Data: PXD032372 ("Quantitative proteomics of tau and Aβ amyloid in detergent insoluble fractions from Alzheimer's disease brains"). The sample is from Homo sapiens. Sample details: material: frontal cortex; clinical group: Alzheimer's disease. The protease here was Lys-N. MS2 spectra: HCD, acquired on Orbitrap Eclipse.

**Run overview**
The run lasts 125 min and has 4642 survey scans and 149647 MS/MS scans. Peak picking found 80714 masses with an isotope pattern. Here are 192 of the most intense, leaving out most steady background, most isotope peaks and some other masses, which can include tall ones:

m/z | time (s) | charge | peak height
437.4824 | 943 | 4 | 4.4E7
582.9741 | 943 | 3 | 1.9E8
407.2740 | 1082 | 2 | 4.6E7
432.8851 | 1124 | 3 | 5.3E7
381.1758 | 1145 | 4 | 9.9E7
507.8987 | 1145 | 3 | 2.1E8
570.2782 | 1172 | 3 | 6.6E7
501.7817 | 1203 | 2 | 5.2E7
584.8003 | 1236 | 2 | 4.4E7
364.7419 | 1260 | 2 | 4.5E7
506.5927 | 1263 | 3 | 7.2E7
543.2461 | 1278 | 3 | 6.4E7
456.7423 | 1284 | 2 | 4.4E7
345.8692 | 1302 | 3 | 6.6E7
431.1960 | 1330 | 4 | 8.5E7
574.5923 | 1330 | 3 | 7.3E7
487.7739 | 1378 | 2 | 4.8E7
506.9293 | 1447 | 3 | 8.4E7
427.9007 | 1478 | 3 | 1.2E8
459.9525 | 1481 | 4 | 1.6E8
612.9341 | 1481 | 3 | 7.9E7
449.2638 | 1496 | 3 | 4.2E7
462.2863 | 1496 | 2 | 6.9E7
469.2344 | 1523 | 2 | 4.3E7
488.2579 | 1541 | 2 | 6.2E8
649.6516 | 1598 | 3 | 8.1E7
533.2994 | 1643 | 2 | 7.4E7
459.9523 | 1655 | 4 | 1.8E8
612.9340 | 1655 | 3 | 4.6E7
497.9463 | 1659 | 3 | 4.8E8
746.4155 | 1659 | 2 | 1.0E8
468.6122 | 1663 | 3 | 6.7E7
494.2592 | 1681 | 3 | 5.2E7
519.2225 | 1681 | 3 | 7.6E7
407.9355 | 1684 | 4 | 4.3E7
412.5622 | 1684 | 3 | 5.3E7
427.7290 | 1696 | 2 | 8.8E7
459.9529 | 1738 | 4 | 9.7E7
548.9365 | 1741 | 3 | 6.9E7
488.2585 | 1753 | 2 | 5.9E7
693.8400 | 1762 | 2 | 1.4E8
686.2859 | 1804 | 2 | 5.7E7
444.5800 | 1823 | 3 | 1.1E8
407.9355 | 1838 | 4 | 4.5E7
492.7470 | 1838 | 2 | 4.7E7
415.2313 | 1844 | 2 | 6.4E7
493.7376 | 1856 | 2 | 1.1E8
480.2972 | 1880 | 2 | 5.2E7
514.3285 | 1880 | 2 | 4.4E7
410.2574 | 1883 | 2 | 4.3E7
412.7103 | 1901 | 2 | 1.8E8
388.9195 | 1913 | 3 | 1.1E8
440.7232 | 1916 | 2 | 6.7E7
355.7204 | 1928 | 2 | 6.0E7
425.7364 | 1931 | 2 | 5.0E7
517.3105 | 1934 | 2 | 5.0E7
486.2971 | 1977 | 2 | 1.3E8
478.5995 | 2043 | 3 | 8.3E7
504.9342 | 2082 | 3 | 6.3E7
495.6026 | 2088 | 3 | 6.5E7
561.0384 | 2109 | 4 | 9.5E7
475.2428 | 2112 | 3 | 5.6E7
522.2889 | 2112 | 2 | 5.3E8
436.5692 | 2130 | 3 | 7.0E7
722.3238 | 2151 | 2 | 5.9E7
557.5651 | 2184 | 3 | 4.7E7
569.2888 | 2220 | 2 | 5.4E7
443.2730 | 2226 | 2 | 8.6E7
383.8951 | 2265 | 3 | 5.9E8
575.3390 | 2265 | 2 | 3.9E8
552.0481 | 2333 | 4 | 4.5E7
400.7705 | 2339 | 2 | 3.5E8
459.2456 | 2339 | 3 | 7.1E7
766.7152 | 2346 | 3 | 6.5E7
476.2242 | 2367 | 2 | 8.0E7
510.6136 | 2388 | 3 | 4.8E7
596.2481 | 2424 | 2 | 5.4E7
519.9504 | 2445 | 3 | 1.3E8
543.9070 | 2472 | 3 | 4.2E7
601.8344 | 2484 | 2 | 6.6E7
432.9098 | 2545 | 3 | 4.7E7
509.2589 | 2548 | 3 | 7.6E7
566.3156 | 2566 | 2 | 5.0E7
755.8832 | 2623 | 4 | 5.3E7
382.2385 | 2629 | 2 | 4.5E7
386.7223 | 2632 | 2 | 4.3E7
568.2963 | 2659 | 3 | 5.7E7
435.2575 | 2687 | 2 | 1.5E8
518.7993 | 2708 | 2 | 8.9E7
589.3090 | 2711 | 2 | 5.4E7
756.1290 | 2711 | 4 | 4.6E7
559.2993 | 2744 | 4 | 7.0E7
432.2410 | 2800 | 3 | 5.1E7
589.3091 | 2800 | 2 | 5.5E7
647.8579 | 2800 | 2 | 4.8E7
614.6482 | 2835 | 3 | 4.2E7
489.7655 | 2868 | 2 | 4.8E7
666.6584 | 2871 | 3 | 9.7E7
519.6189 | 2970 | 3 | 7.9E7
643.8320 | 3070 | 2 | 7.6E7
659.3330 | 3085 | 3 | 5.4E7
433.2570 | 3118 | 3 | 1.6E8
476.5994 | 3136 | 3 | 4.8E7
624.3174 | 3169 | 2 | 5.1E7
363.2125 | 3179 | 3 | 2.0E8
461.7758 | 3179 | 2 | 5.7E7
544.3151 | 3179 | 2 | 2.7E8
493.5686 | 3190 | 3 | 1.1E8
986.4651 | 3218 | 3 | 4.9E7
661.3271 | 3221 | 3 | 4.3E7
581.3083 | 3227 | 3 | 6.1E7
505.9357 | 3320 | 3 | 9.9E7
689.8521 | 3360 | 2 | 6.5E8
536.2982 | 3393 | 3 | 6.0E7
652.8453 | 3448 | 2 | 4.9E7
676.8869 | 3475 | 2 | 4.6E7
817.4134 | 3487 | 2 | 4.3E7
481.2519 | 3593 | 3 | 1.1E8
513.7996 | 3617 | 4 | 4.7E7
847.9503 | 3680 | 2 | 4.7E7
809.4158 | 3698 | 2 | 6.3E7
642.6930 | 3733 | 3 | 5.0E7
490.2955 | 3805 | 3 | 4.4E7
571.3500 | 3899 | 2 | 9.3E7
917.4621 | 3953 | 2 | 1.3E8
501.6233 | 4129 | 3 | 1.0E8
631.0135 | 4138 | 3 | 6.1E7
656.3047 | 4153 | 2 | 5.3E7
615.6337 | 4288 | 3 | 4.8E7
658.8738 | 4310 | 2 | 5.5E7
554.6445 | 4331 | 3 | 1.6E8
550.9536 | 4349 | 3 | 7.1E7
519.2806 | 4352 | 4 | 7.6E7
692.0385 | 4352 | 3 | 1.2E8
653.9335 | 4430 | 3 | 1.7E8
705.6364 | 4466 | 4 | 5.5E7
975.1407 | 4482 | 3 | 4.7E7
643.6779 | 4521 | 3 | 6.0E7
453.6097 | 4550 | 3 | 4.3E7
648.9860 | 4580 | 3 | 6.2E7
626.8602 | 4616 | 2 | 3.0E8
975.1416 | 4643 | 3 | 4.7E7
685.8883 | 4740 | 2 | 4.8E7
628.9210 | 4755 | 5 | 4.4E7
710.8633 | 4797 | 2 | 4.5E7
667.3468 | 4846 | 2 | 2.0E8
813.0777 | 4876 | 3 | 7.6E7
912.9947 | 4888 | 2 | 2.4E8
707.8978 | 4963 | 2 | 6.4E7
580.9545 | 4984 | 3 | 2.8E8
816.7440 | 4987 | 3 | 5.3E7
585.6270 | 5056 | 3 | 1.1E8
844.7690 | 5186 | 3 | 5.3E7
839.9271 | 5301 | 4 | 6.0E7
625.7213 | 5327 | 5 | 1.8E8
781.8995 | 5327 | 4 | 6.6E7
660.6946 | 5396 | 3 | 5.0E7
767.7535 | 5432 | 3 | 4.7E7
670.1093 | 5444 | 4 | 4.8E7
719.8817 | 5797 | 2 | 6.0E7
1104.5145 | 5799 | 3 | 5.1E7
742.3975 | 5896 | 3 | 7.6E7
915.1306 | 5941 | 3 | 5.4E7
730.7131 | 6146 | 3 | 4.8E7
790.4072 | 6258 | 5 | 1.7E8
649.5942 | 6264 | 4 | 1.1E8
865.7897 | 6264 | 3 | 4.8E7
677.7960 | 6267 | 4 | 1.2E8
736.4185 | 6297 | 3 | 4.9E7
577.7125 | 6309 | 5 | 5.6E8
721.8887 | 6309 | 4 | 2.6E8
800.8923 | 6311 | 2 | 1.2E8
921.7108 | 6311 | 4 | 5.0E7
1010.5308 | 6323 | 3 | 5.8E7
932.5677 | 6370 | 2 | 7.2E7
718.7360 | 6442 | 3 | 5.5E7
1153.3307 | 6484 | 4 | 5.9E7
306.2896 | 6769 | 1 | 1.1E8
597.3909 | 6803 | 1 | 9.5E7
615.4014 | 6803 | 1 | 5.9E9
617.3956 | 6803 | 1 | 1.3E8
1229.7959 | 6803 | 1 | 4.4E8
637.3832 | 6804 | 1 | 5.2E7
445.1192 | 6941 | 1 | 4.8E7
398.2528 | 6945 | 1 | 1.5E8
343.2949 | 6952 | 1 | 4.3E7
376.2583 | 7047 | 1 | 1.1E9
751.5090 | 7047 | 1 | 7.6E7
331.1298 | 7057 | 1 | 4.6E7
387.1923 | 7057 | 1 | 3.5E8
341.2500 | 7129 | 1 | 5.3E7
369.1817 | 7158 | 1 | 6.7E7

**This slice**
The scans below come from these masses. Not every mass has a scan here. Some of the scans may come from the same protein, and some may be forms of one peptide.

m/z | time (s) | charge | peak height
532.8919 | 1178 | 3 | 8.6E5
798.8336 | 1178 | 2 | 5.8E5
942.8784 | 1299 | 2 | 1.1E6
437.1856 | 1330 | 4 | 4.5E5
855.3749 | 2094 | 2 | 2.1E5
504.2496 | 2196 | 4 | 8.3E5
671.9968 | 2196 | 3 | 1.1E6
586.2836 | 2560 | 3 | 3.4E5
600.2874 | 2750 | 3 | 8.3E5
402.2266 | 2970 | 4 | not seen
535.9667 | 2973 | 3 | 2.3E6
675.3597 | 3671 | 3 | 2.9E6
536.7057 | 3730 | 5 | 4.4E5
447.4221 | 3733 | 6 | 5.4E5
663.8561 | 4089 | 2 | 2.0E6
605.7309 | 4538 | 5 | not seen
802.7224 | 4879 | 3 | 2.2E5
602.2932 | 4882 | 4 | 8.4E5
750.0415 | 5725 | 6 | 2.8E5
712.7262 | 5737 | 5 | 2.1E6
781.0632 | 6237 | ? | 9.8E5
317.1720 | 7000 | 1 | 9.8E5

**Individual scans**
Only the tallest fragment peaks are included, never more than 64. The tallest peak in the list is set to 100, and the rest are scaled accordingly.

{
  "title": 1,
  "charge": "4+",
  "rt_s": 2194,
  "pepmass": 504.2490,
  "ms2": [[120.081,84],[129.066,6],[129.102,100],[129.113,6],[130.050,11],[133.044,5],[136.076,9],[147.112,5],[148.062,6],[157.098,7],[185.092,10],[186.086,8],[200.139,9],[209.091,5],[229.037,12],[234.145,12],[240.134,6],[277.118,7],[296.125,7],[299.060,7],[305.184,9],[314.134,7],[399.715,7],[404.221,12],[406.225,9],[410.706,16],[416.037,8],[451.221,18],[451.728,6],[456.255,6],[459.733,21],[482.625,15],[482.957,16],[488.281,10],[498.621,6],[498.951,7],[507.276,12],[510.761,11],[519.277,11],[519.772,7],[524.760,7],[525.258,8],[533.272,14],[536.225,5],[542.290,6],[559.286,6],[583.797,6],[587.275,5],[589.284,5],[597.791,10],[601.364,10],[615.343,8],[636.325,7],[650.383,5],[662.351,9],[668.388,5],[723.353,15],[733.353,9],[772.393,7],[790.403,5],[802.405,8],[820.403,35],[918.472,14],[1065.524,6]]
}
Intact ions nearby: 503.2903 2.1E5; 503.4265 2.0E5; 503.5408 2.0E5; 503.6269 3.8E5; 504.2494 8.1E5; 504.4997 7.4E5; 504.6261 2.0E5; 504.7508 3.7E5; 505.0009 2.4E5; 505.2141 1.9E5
What each peak is:
immonium F 120.081
internal-AG 129.066
internal-PS-CO 157.098
internal-PS 185.092
internal-GQ 186.086
internal-AK 200.139
y2+ 234.145
b2-H2O+ 240.134
internal-FE 277.118
internal-EPS-H2O 296.125
y3+ 305.184
internal-EPS 314.134
y4+ 406.225
y8++ 410.706
b8-NH3++ 451.221
b8++ 459.733
y5+ 507.276
b9-NH3++ 524.760
b9-NH3++ 13C 525.258
b9++ 533.272
b10-NH3++ 589.284
b10++ 597.791
y6+ 636.325
b5+ 662.351
y7+ 723.353
b7-H2O+ 772.393
b7+ 790.403
y8-H2O+ 802.405
y8+ 820.403
b8+ 918.472
b9+ 1065.524
Proposed sequence: KEKFEAGQFEPSETTAKS (secure)
Protein: Cytochrome c oxidase assembly factor 6 homolog (COA6, Q5JTJ3)

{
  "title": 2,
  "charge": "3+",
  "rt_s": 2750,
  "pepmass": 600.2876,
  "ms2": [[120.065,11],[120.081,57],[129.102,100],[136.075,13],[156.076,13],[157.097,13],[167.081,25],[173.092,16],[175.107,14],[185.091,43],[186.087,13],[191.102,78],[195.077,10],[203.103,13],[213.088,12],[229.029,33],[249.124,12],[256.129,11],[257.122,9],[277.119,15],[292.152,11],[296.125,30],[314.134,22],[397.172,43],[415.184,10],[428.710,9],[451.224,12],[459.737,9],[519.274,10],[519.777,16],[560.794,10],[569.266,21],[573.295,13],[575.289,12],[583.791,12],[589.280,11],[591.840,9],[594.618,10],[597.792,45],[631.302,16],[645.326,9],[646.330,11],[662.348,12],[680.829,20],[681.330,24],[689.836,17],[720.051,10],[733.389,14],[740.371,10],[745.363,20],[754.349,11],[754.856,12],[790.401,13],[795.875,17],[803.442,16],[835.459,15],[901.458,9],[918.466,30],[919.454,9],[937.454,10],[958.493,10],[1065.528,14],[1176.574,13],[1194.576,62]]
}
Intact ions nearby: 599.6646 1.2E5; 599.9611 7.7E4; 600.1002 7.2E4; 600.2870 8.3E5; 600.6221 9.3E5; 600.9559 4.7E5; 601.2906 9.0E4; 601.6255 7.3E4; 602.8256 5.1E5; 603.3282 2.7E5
Relative to scan 1, the neutral mass is about 215.13 Da lighter. Recurring here: scan 1's b5+, b7+, b8+, b8++, b9+ and b10++. Shifted by that mass: scan 1's y4+ to 191.102 (y2+ here), y5+ to 292.152 (y3+ here).
What each peak is:
immonium F 120.081
internal-PS-CO 157.097
internal-PS-H2O 167.081
y2-H2O+ 173.092
internal-TT-CO 175.107
internal-PS 185.091
internal-GQ 186.087
y2+ 191.102
internal-TT 203.103
internal-FE-CO 249.124
internal-AGQ 257.122
internal-FE 277.119
y3+ 292.152
internal-EPS-H2O 296.125
internal-EPS 314.134
internal-PSET 415.184
b8-NH3++ 451.224
b8++ 459.737
b10-NH3++ 589.280
p-NH3+++ 594.618
b10++ 597.792
b5-NH3+ 645.326
b11++ 646.330
b5+ 662.348
b12-H2O++ 680.829
b12-NH3++ 681.330
b12++ 689.836
b6+ 733.389
b13-H2O++ 745.363
b13++ 754.349
b13++ 13C 754.856
b7+ 790.401
b14-H2O++ 795.875
b8-NH3+ 901.458
b8+ 918.466
b9+ 1065.528
b10-H2O+ 1176.574
b10+ 1194.576
Proposed sequence: KEKFEAGQFEPSETTA (secure)
Protein: Cytochrome c oxidase assembly factor 6 homolog (COA6, Q5JTJ3)

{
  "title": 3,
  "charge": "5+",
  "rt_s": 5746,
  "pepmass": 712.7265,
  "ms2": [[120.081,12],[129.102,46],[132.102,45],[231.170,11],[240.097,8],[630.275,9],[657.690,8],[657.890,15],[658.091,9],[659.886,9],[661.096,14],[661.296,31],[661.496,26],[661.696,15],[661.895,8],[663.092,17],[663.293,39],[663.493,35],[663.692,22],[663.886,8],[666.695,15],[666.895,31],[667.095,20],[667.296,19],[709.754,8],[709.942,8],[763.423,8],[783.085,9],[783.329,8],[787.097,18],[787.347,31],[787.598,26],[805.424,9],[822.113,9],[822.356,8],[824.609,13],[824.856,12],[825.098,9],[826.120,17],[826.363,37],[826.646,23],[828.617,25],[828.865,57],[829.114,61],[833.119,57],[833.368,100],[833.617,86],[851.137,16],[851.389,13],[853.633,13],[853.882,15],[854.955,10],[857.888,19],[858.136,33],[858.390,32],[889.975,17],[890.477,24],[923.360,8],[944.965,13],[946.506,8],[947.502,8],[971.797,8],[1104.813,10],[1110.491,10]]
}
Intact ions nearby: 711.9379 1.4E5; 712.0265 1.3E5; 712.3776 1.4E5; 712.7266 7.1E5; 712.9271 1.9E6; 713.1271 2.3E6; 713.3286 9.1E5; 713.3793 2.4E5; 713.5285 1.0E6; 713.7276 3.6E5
What each peak is: no assignments
Proposed sequence: no confident match

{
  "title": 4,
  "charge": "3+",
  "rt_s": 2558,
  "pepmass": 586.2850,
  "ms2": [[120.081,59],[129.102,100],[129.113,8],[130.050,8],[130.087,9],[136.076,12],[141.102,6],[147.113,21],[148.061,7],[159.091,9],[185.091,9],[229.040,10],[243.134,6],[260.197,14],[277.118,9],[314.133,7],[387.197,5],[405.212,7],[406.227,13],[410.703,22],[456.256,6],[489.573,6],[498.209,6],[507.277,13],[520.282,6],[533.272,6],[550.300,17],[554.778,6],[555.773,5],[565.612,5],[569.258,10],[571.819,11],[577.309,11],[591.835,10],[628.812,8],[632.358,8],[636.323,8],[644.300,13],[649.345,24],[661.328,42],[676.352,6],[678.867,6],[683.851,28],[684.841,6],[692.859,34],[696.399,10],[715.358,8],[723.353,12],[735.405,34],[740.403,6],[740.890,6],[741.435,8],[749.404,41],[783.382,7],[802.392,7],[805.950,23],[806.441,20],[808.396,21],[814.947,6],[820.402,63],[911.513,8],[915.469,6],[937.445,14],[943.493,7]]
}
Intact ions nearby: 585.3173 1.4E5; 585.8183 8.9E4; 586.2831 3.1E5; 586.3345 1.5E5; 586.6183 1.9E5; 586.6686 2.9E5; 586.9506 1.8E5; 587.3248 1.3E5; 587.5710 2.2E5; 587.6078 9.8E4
Relative to scan 1, the neutral mass is about 257.13 Da lighter. Recurring here: that scan's y4+, y5+, y6+, y7+, y8+ and y8++. Shifted by that mass: that scan's b5+ to 405.212 (b3+ here), b7+ to 533.272 (b5+ here), b8+ to 661.328 (b6+ here), b9+ to 808.396 (b7+ here).
What each peak is:
immonium F 120.081
internal-EPS 314.133
b3-H2O+ 387.197
b3+ 405.212
y4+ 406.227
y8++ 410.703
y5+ 507.277
b5+ 533.272
y6+ 636.323
b6-NH3+ 644.300
b6+ 661.328
y7+ 723.353
y8-H2O+ 802.392
b7+ 808.396
y8+ 820.402
b8+ 937.445
Proposed sequence: KFEAGQFEPSETTAKS (secure)
Protein: Cytochrome c oxidase assembly factor 6 homolog (COA6, Q5JTJ3)

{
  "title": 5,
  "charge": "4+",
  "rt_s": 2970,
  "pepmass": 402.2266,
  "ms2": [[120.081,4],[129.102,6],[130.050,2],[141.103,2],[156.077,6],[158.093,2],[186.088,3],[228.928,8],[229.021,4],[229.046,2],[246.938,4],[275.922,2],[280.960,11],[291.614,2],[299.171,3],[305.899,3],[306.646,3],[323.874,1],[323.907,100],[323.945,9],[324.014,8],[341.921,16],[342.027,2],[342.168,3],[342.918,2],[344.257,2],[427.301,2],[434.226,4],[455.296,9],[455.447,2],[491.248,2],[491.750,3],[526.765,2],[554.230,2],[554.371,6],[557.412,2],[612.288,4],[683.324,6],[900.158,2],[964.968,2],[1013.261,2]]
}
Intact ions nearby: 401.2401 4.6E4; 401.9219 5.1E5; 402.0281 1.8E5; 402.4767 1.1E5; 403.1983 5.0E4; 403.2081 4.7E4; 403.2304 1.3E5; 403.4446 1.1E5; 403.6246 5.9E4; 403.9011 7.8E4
What each peak is:
y1+ 156.077
y4++ 306.646
y5++ 342.168
a5+ 427.301
y7++ 434.226
b5+ 455.296
y8++ 491.248
y8++ 13C 491.750
y9++ 526.765
b6+ 554.371
y4+ 612.288
y5+ 683.324
Proposed sequence: KVVAGVANALAHRYH (probable)
Protein: Hemoglobin subunit beta (HBB, P02070, Bos taurus) (or a close relative), a common contaminant

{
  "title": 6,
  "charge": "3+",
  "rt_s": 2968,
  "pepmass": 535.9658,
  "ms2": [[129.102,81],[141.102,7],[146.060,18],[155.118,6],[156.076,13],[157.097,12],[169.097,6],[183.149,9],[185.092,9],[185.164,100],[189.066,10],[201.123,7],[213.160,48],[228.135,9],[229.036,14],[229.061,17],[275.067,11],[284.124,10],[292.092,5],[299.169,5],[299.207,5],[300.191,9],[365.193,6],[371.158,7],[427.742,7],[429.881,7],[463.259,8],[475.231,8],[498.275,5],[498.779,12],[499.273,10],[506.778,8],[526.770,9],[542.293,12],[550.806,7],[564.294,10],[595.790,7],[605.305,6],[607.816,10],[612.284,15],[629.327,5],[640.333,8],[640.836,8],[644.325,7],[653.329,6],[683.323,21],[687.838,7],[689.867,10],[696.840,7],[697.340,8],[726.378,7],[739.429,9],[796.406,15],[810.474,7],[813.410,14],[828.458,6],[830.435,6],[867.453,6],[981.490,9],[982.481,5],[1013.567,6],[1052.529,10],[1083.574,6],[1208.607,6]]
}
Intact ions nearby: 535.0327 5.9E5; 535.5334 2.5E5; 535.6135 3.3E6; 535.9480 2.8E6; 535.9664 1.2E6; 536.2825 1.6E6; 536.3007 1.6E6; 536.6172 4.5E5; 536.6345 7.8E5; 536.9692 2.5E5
Same neutral mass as scan 5, at another charge and at about the same time. The peaks in common include scan 5's y1+, y4+, y5+ and y9++.
What each peak is:
b3-H2O++ 155.118
y1+ 156.076
y3+ 475.231
y9++ 526.770
y4+ 612.284
y12++ 640.333
y12++ 13C 640.836
y5+ 683.323
y13++ 689.867
b8+ 739.429
y6+ 796.406
b9+ 810.474
y7+ 867.453
y8+ 981.490
y9+ 1052.529
y11+ 1208.607
Proposed sequence: KVVAGVANALAHRYH (probable)
Protein: Hemoglobin subunit beta (HBB, P02070, Bos taurus) (or a close relative), a common contaminant

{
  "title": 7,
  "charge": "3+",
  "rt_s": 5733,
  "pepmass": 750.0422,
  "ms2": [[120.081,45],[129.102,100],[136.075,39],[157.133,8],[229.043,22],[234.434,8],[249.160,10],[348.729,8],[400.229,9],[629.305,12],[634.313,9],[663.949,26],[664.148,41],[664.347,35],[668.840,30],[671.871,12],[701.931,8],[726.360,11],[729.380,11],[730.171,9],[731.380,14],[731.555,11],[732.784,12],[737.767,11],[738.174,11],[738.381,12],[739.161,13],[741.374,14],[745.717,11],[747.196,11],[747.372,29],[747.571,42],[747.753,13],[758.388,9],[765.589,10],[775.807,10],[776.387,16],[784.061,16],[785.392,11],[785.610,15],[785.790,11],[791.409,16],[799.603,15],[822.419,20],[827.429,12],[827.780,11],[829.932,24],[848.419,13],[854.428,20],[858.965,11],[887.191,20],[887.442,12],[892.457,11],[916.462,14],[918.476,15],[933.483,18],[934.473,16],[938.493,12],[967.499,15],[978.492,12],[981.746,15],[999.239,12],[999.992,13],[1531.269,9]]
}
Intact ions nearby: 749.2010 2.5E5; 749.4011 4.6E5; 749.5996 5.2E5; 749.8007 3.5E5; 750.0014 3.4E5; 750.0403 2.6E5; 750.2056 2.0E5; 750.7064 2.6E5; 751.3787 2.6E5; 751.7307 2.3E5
What each peak is: no assignments
Proposed sequence: unassigned

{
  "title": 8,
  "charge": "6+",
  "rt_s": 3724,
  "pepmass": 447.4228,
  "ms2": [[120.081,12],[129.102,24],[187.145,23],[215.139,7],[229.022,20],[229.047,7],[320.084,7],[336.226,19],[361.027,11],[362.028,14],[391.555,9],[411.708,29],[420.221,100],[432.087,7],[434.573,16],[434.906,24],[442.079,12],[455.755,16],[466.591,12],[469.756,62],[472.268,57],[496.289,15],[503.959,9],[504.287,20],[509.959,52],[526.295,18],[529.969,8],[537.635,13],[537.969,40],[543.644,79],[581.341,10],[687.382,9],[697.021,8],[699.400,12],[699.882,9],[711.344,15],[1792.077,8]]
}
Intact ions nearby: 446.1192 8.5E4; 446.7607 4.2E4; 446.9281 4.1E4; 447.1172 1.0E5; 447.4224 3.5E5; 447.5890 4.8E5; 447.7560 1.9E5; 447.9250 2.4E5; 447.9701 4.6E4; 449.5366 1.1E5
What each peak is:
internal-LT-CO 187.145
internal-LT 215.139
y5++ 336.226
y9+++ 391.555
b8-NH3++ 411.708
b8++ 420.221
y10+++ 434.573
y10+++ 13C 434.906
b9++ 469.756
y11+++ 472.268
y12+++ 509.959
b10++ 526.295
y13+++ 543.644
y14+++ 581.341
Proposed sequence: KGPVREGDVLTLLESEREARRLR (probable)
Protein: Small ribosomal subunit protein eS28 (RPS28, P62857)

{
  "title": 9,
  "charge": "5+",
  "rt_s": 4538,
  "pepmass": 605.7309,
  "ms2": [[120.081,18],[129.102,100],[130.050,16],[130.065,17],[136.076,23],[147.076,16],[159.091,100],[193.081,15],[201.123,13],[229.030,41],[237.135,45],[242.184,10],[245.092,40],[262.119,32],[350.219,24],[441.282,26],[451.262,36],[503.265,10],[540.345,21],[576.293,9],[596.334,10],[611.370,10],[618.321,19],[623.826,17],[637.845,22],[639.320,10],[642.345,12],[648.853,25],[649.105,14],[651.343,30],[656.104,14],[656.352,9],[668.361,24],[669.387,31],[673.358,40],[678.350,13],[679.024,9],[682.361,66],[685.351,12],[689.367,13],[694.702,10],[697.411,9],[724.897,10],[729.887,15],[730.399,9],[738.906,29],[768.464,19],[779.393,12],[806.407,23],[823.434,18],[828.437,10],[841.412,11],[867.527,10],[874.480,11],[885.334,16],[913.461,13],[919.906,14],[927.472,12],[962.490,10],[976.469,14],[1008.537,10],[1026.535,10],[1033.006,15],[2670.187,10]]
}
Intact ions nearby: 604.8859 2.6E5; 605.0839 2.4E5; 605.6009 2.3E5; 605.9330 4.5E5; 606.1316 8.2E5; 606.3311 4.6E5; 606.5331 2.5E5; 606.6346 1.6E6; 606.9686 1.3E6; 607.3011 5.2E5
What each peak is:
immonium W 159.091
y2+ 193.081
b2+ 242.184
b4+ 441.282
b5+ 540.345
b6+ 669.387
b7+ 768.464
b23+++ 828.437
b8+ 867.527
Proposed sequence: KLQAVEVVITHLAPGTKHETWSGHVISS (probable)
Protein: Calcium-regulated heat-stable protein 1 (CARHSP1, Q9Y2V2)

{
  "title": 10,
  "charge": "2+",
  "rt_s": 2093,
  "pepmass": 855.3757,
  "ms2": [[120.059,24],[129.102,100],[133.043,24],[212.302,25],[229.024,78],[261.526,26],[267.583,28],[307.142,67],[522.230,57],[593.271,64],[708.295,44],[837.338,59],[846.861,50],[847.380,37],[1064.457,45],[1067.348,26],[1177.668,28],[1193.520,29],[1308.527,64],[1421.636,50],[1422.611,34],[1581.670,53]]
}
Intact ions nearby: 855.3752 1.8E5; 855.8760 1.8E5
What each peak is:
y1-H2O+ 129.102
immonium C(cam) 133.043
y2+ 307.142
y4+ 522.230
y5+ 593.271
y6+ 708.295
y7+ 837.338
p-NH3++ 846.861
y9+ 1064.457
y10+ 1193.520
y11+ 1308.527
y12+ 1421.636
y13+ 1581.670
Proposed sequence: KC[Carbamidomethyl]LDENLEDASQC[Carbamidomethyl]K (secure)
Protein: Cytochrome c oxidase assembly factor 6 homolog (COA6, Q5JTJ3)

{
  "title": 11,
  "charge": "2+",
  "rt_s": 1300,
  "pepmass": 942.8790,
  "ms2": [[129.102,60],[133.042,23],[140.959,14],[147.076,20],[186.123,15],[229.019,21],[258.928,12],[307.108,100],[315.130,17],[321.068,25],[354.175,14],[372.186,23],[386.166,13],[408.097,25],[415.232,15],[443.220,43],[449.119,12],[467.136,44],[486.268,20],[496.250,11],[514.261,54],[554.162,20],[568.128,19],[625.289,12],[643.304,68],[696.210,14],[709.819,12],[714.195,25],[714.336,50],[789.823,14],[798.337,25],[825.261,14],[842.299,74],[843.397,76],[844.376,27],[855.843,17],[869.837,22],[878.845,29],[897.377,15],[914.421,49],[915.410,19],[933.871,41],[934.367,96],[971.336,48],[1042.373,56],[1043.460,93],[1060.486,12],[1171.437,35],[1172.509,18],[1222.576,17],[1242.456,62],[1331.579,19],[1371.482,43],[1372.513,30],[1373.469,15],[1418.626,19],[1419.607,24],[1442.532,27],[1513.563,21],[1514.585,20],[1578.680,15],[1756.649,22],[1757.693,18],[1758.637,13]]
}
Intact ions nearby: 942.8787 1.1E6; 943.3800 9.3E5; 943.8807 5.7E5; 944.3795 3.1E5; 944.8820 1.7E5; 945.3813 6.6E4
What each peak is:
immonium C(cam) 133.042
y1+ 147.076
b2+ 186.123
y2+ 307.108
internal-GGEA 315.130
internal-C[Carbamidomethyl]C[Carbamidomethyl] 321.068
b4-H2O+ 354.175
b4+ 372.186
internal-C[Carbamidomethyl]SC[Carbamidomethyl] 408.097
a5+ 415.232
b5+ 443.220
y3+ 467.136
a6+ 486.268
b6-H2O+ 496.250
b6+ 514.261
y4+ 554.162
internal-C[Carbamidomethyl]SC[Carbamidomethyl]C[Carbamidomethyl] 568.128
b7-H2O+ 625.289
b7+ 643.304
b14++ 709.819
y5+ 714.195
b8+ 714.336
b15++ 789.823
y6-NH3+ 825.261
y6+ 842.299
b9+ 843.397
b16++ 869.837
y16++ 878.845
b10+ 914.421
p-H2O++ 933.871
p-NH3++ 934.367
y7+ 971.336
y8+ 1042.373
b11+ 1043.460
y9+ 1171.437
y10+ 1242.456
b13+ 1331.579
y11+ 1371.482
b14+ 1418.626
y12+ 1442.532
y13+ 1513.563
b15+ 1578.680
y16+ 1756.649
Proposed sequence: KGGEAAEAEAEKC[Carbamidomethyl]SC[Carbamidomethyl]C[Carbamidomethyl]Q (secure)
Protein: Metallothionein-3 (MT3, P25713)

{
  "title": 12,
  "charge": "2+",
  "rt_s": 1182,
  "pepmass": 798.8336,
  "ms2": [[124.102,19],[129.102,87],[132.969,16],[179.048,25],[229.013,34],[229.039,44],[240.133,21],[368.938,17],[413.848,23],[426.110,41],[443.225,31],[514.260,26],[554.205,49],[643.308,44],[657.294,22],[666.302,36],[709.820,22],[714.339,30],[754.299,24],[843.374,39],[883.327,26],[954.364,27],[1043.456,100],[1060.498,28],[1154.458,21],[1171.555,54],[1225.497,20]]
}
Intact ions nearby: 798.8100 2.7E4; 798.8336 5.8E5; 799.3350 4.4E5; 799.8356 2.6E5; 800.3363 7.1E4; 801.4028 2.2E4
Compared with scan 11, this peptide measures about 288.09 Da lighter. Recurring here: that scan's b5+, b6+, b7+, b8+, b11+ and b14++. Moved by the same mass: that scan's y3+ to 179.048 (y1+ here), y5+ to 426.110 (y3+ here), y6+ to 554.205 (y4+ here), y9+ to 883.327 (y7+ here), y10+ to 954.364 (y8+ here).
What each peak is:
y1+ 179.048
y3+ 426.110
b5+ 443.225
b6+ 514.260
y4+ 554.205
b7+ 643.308
b13-H2O++ 657.294
b13++ 666.302
b14++ 709.820
b8+ 714.339
b9+ 843.374
y7+ 883.327
y8+ 954.364
b11+ 1043.456
y10+ 1154.458
b12+ 1171.555
y11+ 1225.497
Proposed sequence: KGGEAAEAEAEKC[Carbamidomethyl]SC[Carbamidomethyl] (secure)
Protein: Metallothionein-3 (MT3, P25713)

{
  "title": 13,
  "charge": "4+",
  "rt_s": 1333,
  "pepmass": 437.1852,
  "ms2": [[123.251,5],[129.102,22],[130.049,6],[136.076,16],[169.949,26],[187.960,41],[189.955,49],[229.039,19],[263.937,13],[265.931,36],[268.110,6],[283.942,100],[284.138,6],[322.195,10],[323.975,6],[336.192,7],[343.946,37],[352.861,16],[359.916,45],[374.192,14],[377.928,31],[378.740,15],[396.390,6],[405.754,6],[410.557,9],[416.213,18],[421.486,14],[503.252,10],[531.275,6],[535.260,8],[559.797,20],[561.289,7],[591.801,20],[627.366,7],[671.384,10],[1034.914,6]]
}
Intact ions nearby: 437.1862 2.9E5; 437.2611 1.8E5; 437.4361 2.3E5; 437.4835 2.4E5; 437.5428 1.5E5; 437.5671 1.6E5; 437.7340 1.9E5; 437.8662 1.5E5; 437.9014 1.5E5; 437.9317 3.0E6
What each peak is: no assignments
Proposed sequence: unknown

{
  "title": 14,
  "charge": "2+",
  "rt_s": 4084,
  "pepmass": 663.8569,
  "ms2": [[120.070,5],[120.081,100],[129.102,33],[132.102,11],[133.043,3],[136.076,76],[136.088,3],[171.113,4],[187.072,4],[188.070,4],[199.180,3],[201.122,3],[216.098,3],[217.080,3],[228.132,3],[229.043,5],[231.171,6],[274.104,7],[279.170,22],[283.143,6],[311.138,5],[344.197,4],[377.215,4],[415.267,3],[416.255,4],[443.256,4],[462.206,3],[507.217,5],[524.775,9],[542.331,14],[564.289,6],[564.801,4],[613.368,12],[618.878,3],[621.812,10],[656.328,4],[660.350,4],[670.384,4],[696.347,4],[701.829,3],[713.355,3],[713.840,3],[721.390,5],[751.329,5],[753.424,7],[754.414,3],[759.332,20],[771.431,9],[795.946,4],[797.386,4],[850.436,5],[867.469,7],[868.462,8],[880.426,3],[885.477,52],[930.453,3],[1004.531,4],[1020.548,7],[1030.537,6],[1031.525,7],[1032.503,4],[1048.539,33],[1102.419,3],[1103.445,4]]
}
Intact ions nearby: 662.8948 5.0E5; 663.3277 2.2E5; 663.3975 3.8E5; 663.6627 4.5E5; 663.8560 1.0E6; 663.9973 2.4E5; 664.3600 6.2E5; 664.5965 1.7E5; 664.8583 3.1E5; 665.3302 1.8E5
What each peak is:
immonium F 120.081
y1+ 132.102
immonium Y 136.076
internal-VA 171.113
internal-SQ 216.098
internal-QV 228.132
y2+ 279.170
internal-YF-CO 283.143
internal-YF 311.138
b3+ 344.197
b8-H2O++ 377.215
a4+ 415.267
b4+ 443.256
b10++ 524.775
b5+ 542.331
b6+ 613.368
b7+ 670.384
y6-H2O+ 696.347
b8-H2O+ 753.424
b8-NH3+ 754.414
b8+ 771.431
b9-H2O+ 867.469
b9-NH3+ 868.462
b9+ 885.477
a10+ 1020.548
b10-H2O+ 1030.537
b10-NH3+ 1031.525
b10+ 1048.539
Proposed sequence: KSQVVAGTNYFI (secure)
Protein: Cystatin-B (CSTB, P04080)

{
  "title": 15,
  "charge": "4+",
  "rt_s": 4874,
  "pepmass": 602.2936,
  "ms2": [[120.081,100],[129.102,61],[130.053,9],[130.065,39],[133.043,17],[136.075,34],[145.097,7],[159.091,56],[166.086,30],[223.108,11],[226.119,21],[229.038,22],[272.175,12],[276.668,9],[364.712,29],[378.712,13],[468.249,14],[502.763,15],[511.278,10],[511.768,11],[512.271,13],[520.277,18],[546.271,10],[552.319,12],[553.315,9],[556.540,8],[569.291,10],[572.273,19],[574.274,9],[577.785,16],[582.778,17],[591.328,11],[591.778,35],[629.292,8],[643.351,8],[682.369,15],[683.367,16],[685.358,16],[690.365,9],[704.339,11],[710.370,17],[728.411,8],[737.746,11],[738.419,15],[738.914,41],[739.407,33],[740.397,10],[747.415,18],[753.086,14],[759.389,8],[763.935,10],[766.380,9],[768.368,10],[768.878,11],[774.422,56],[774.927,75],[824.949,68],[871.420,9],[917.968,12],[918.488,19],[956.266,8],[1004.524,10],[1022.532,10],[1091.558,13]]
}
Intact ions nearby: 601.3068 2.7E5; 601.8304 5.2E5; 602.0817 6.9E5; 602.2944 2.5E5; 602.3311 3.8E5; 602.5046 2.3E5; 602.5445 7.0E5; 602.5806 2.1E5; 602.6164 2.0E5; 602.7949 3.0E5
What each peak is:
immonium F 120.081
immonium C(cam) 133.043
immonium Y 136.075
immonium W 159.091
b8++ 468.249
b9-H2O++ 502.763
b9++ 511.768
b9++ 13C 512.271
internal-IKYF 552.319
y4+ 572.273
b10-H2O++ 582.778
internal-WIKY 591.328
b10++ 591.778
y5+ 685.358
b12++ 704.339
b13++ 768.368
b9-H2O+ 1004.524
b9+ 1022.532
Proposed sequence: KLRSSFESSC[Carbamidomethyl]PQQWIKYFD (probable)
Protein: Cytochrome c oxidase assembly factor 6 homolog (COA6, Q5JTJ3)

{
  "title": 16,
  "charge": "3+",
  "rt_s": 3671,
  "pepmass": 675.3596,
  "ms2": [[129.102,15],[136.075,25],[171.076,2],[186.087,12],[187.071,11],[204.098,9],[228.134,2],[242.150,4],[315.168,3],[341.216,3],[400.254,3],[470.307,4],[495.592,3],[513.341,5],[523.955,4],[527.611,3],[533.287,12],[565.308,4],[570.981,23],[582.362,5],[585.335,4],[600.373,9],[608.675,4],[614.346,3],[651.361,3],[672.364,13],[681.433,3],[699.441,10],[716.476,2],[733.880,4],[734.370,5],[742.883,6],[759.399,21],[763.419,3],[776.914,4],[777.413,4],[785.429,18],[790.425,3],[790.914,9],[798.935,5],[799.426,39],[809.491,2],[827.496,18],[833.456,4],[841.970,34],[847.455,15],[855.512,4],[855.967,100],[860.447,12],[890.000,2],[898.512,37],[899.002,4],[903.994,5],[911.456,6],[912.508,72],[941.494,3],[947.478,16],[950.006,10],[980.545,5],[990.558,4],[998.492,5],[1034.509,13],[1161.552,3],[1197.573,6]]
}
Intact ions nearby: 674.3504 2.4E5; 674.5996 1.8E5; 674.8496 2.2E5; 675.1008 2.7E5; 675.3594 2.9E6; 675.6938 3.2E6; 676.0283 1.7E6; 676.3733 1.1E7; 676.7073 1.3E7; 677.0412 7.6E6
What each peak is:
immonium Y 136.075
internal-SVQ 315.168
b7-H2O++ 341.216
b4+ 400.254
y4+ 470.307
b5+ 513.341
b6-H2O+ 582.362
y5+ 585.335
b6+ 600.373
y6+ 672.364
b7-H2O+ 681.433
b7+ 699.441
y7+ 759.399
b8-H2O+ 809.491
b8+ 827.496
y8+ 860.447
y9+ 947.478
b9+ 990.558
y10+ 1034.509
y11+ 1197.573
Proposed sequence: KSALLSVQYSSTSSDRPVV (secure)
Protein: Hepatic and glial cell adhesion molecule (HEPACAM, Q14CZ8)

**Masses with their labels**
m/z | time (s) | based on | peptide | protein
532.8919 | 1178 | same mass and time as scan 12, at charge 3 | KGGEAAEAEAEKC[Carbamidomethyl]SC[Carbamidomethyl] | MT3
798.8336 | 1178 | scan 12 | KGGEAAEAEAEKC[Carbamidomethyl]SC[Carbamidomethyl] | MT3
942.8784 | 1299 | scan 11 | KGGEAAEAEAEKC[Carbamidomethyl]SC[Carbamidomethyl]C[Carbamidomethyl]Q | MT3
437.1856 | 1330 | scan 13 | unknown | -
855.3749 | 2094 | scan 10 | KC[Carbamidomethyl]LDENLEDASQC[Carbamidomethyl]K | COA6
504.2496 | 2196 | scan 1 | KEKFEAGQFEPSETTAKS | COA6
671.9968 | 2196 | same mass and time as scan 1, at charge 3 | KEKFEAGQFEPSETTAKS | COA6
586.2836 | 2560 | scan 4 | KFEAGQFEPSETTAKS | COA6
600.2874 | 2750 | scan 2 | KEKFEAGQFEPSETTA | COA6
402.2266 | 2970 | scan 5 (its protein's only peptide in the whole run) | KVVAGVANALAHRYH | HBB of Bos taurus (or a close relative), a contaminant (rests on one peptide)
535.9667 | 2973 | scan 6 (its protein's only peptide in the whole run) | KVVAGVANALAHRYH | HBB of Bos taurus (or a close relative), a contaminant (rests on one peptide)
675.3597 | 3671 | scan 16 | KSALLSVQYSSTSSDRPVV | HEPACAM
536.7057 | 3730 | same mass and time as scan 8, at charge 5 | KGPVREGDVLTLLESEREARRLR | RPS28
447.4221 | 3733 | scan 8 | KGPVREGDVLTLLESEREARRLR | RPS28
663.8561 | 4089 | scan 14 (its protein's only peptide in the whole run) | KSQVVAGTNYFI | CSTB (rests on one peptide)
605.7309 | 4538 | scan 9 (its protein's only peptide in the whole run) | KLQAVEVVITHLAPGTKHETWSGHVISS | CARHSP1 (rests on one peptide)
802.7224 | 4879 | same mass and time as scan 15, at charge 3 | KLRSSFESSC[Carbamidomethyl]PQQWIKYFD | COA6
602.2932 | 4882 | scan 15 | KLRSSFESSC[Carbamidomethyl]PQQWIKYFD | COA6
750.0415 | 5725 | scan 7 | unknown | -
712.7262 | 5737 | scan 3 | unknown | -
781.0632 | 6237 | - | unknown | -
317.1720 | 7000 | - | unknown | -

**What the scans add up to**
- Scans 1, 2, 4, 10 and 15: 5 peptides of Cytochrome c oxidase assembly factor 6 homolog (COA6, Q5JTJ3). These scans cover residues 67-99 and 108-125 of its 125 residues.
- Scans 11 and 12: 2 peptides of Metallothionein-3 (MT3, P25713). These scans cover residues 52-68 of its 68 residues.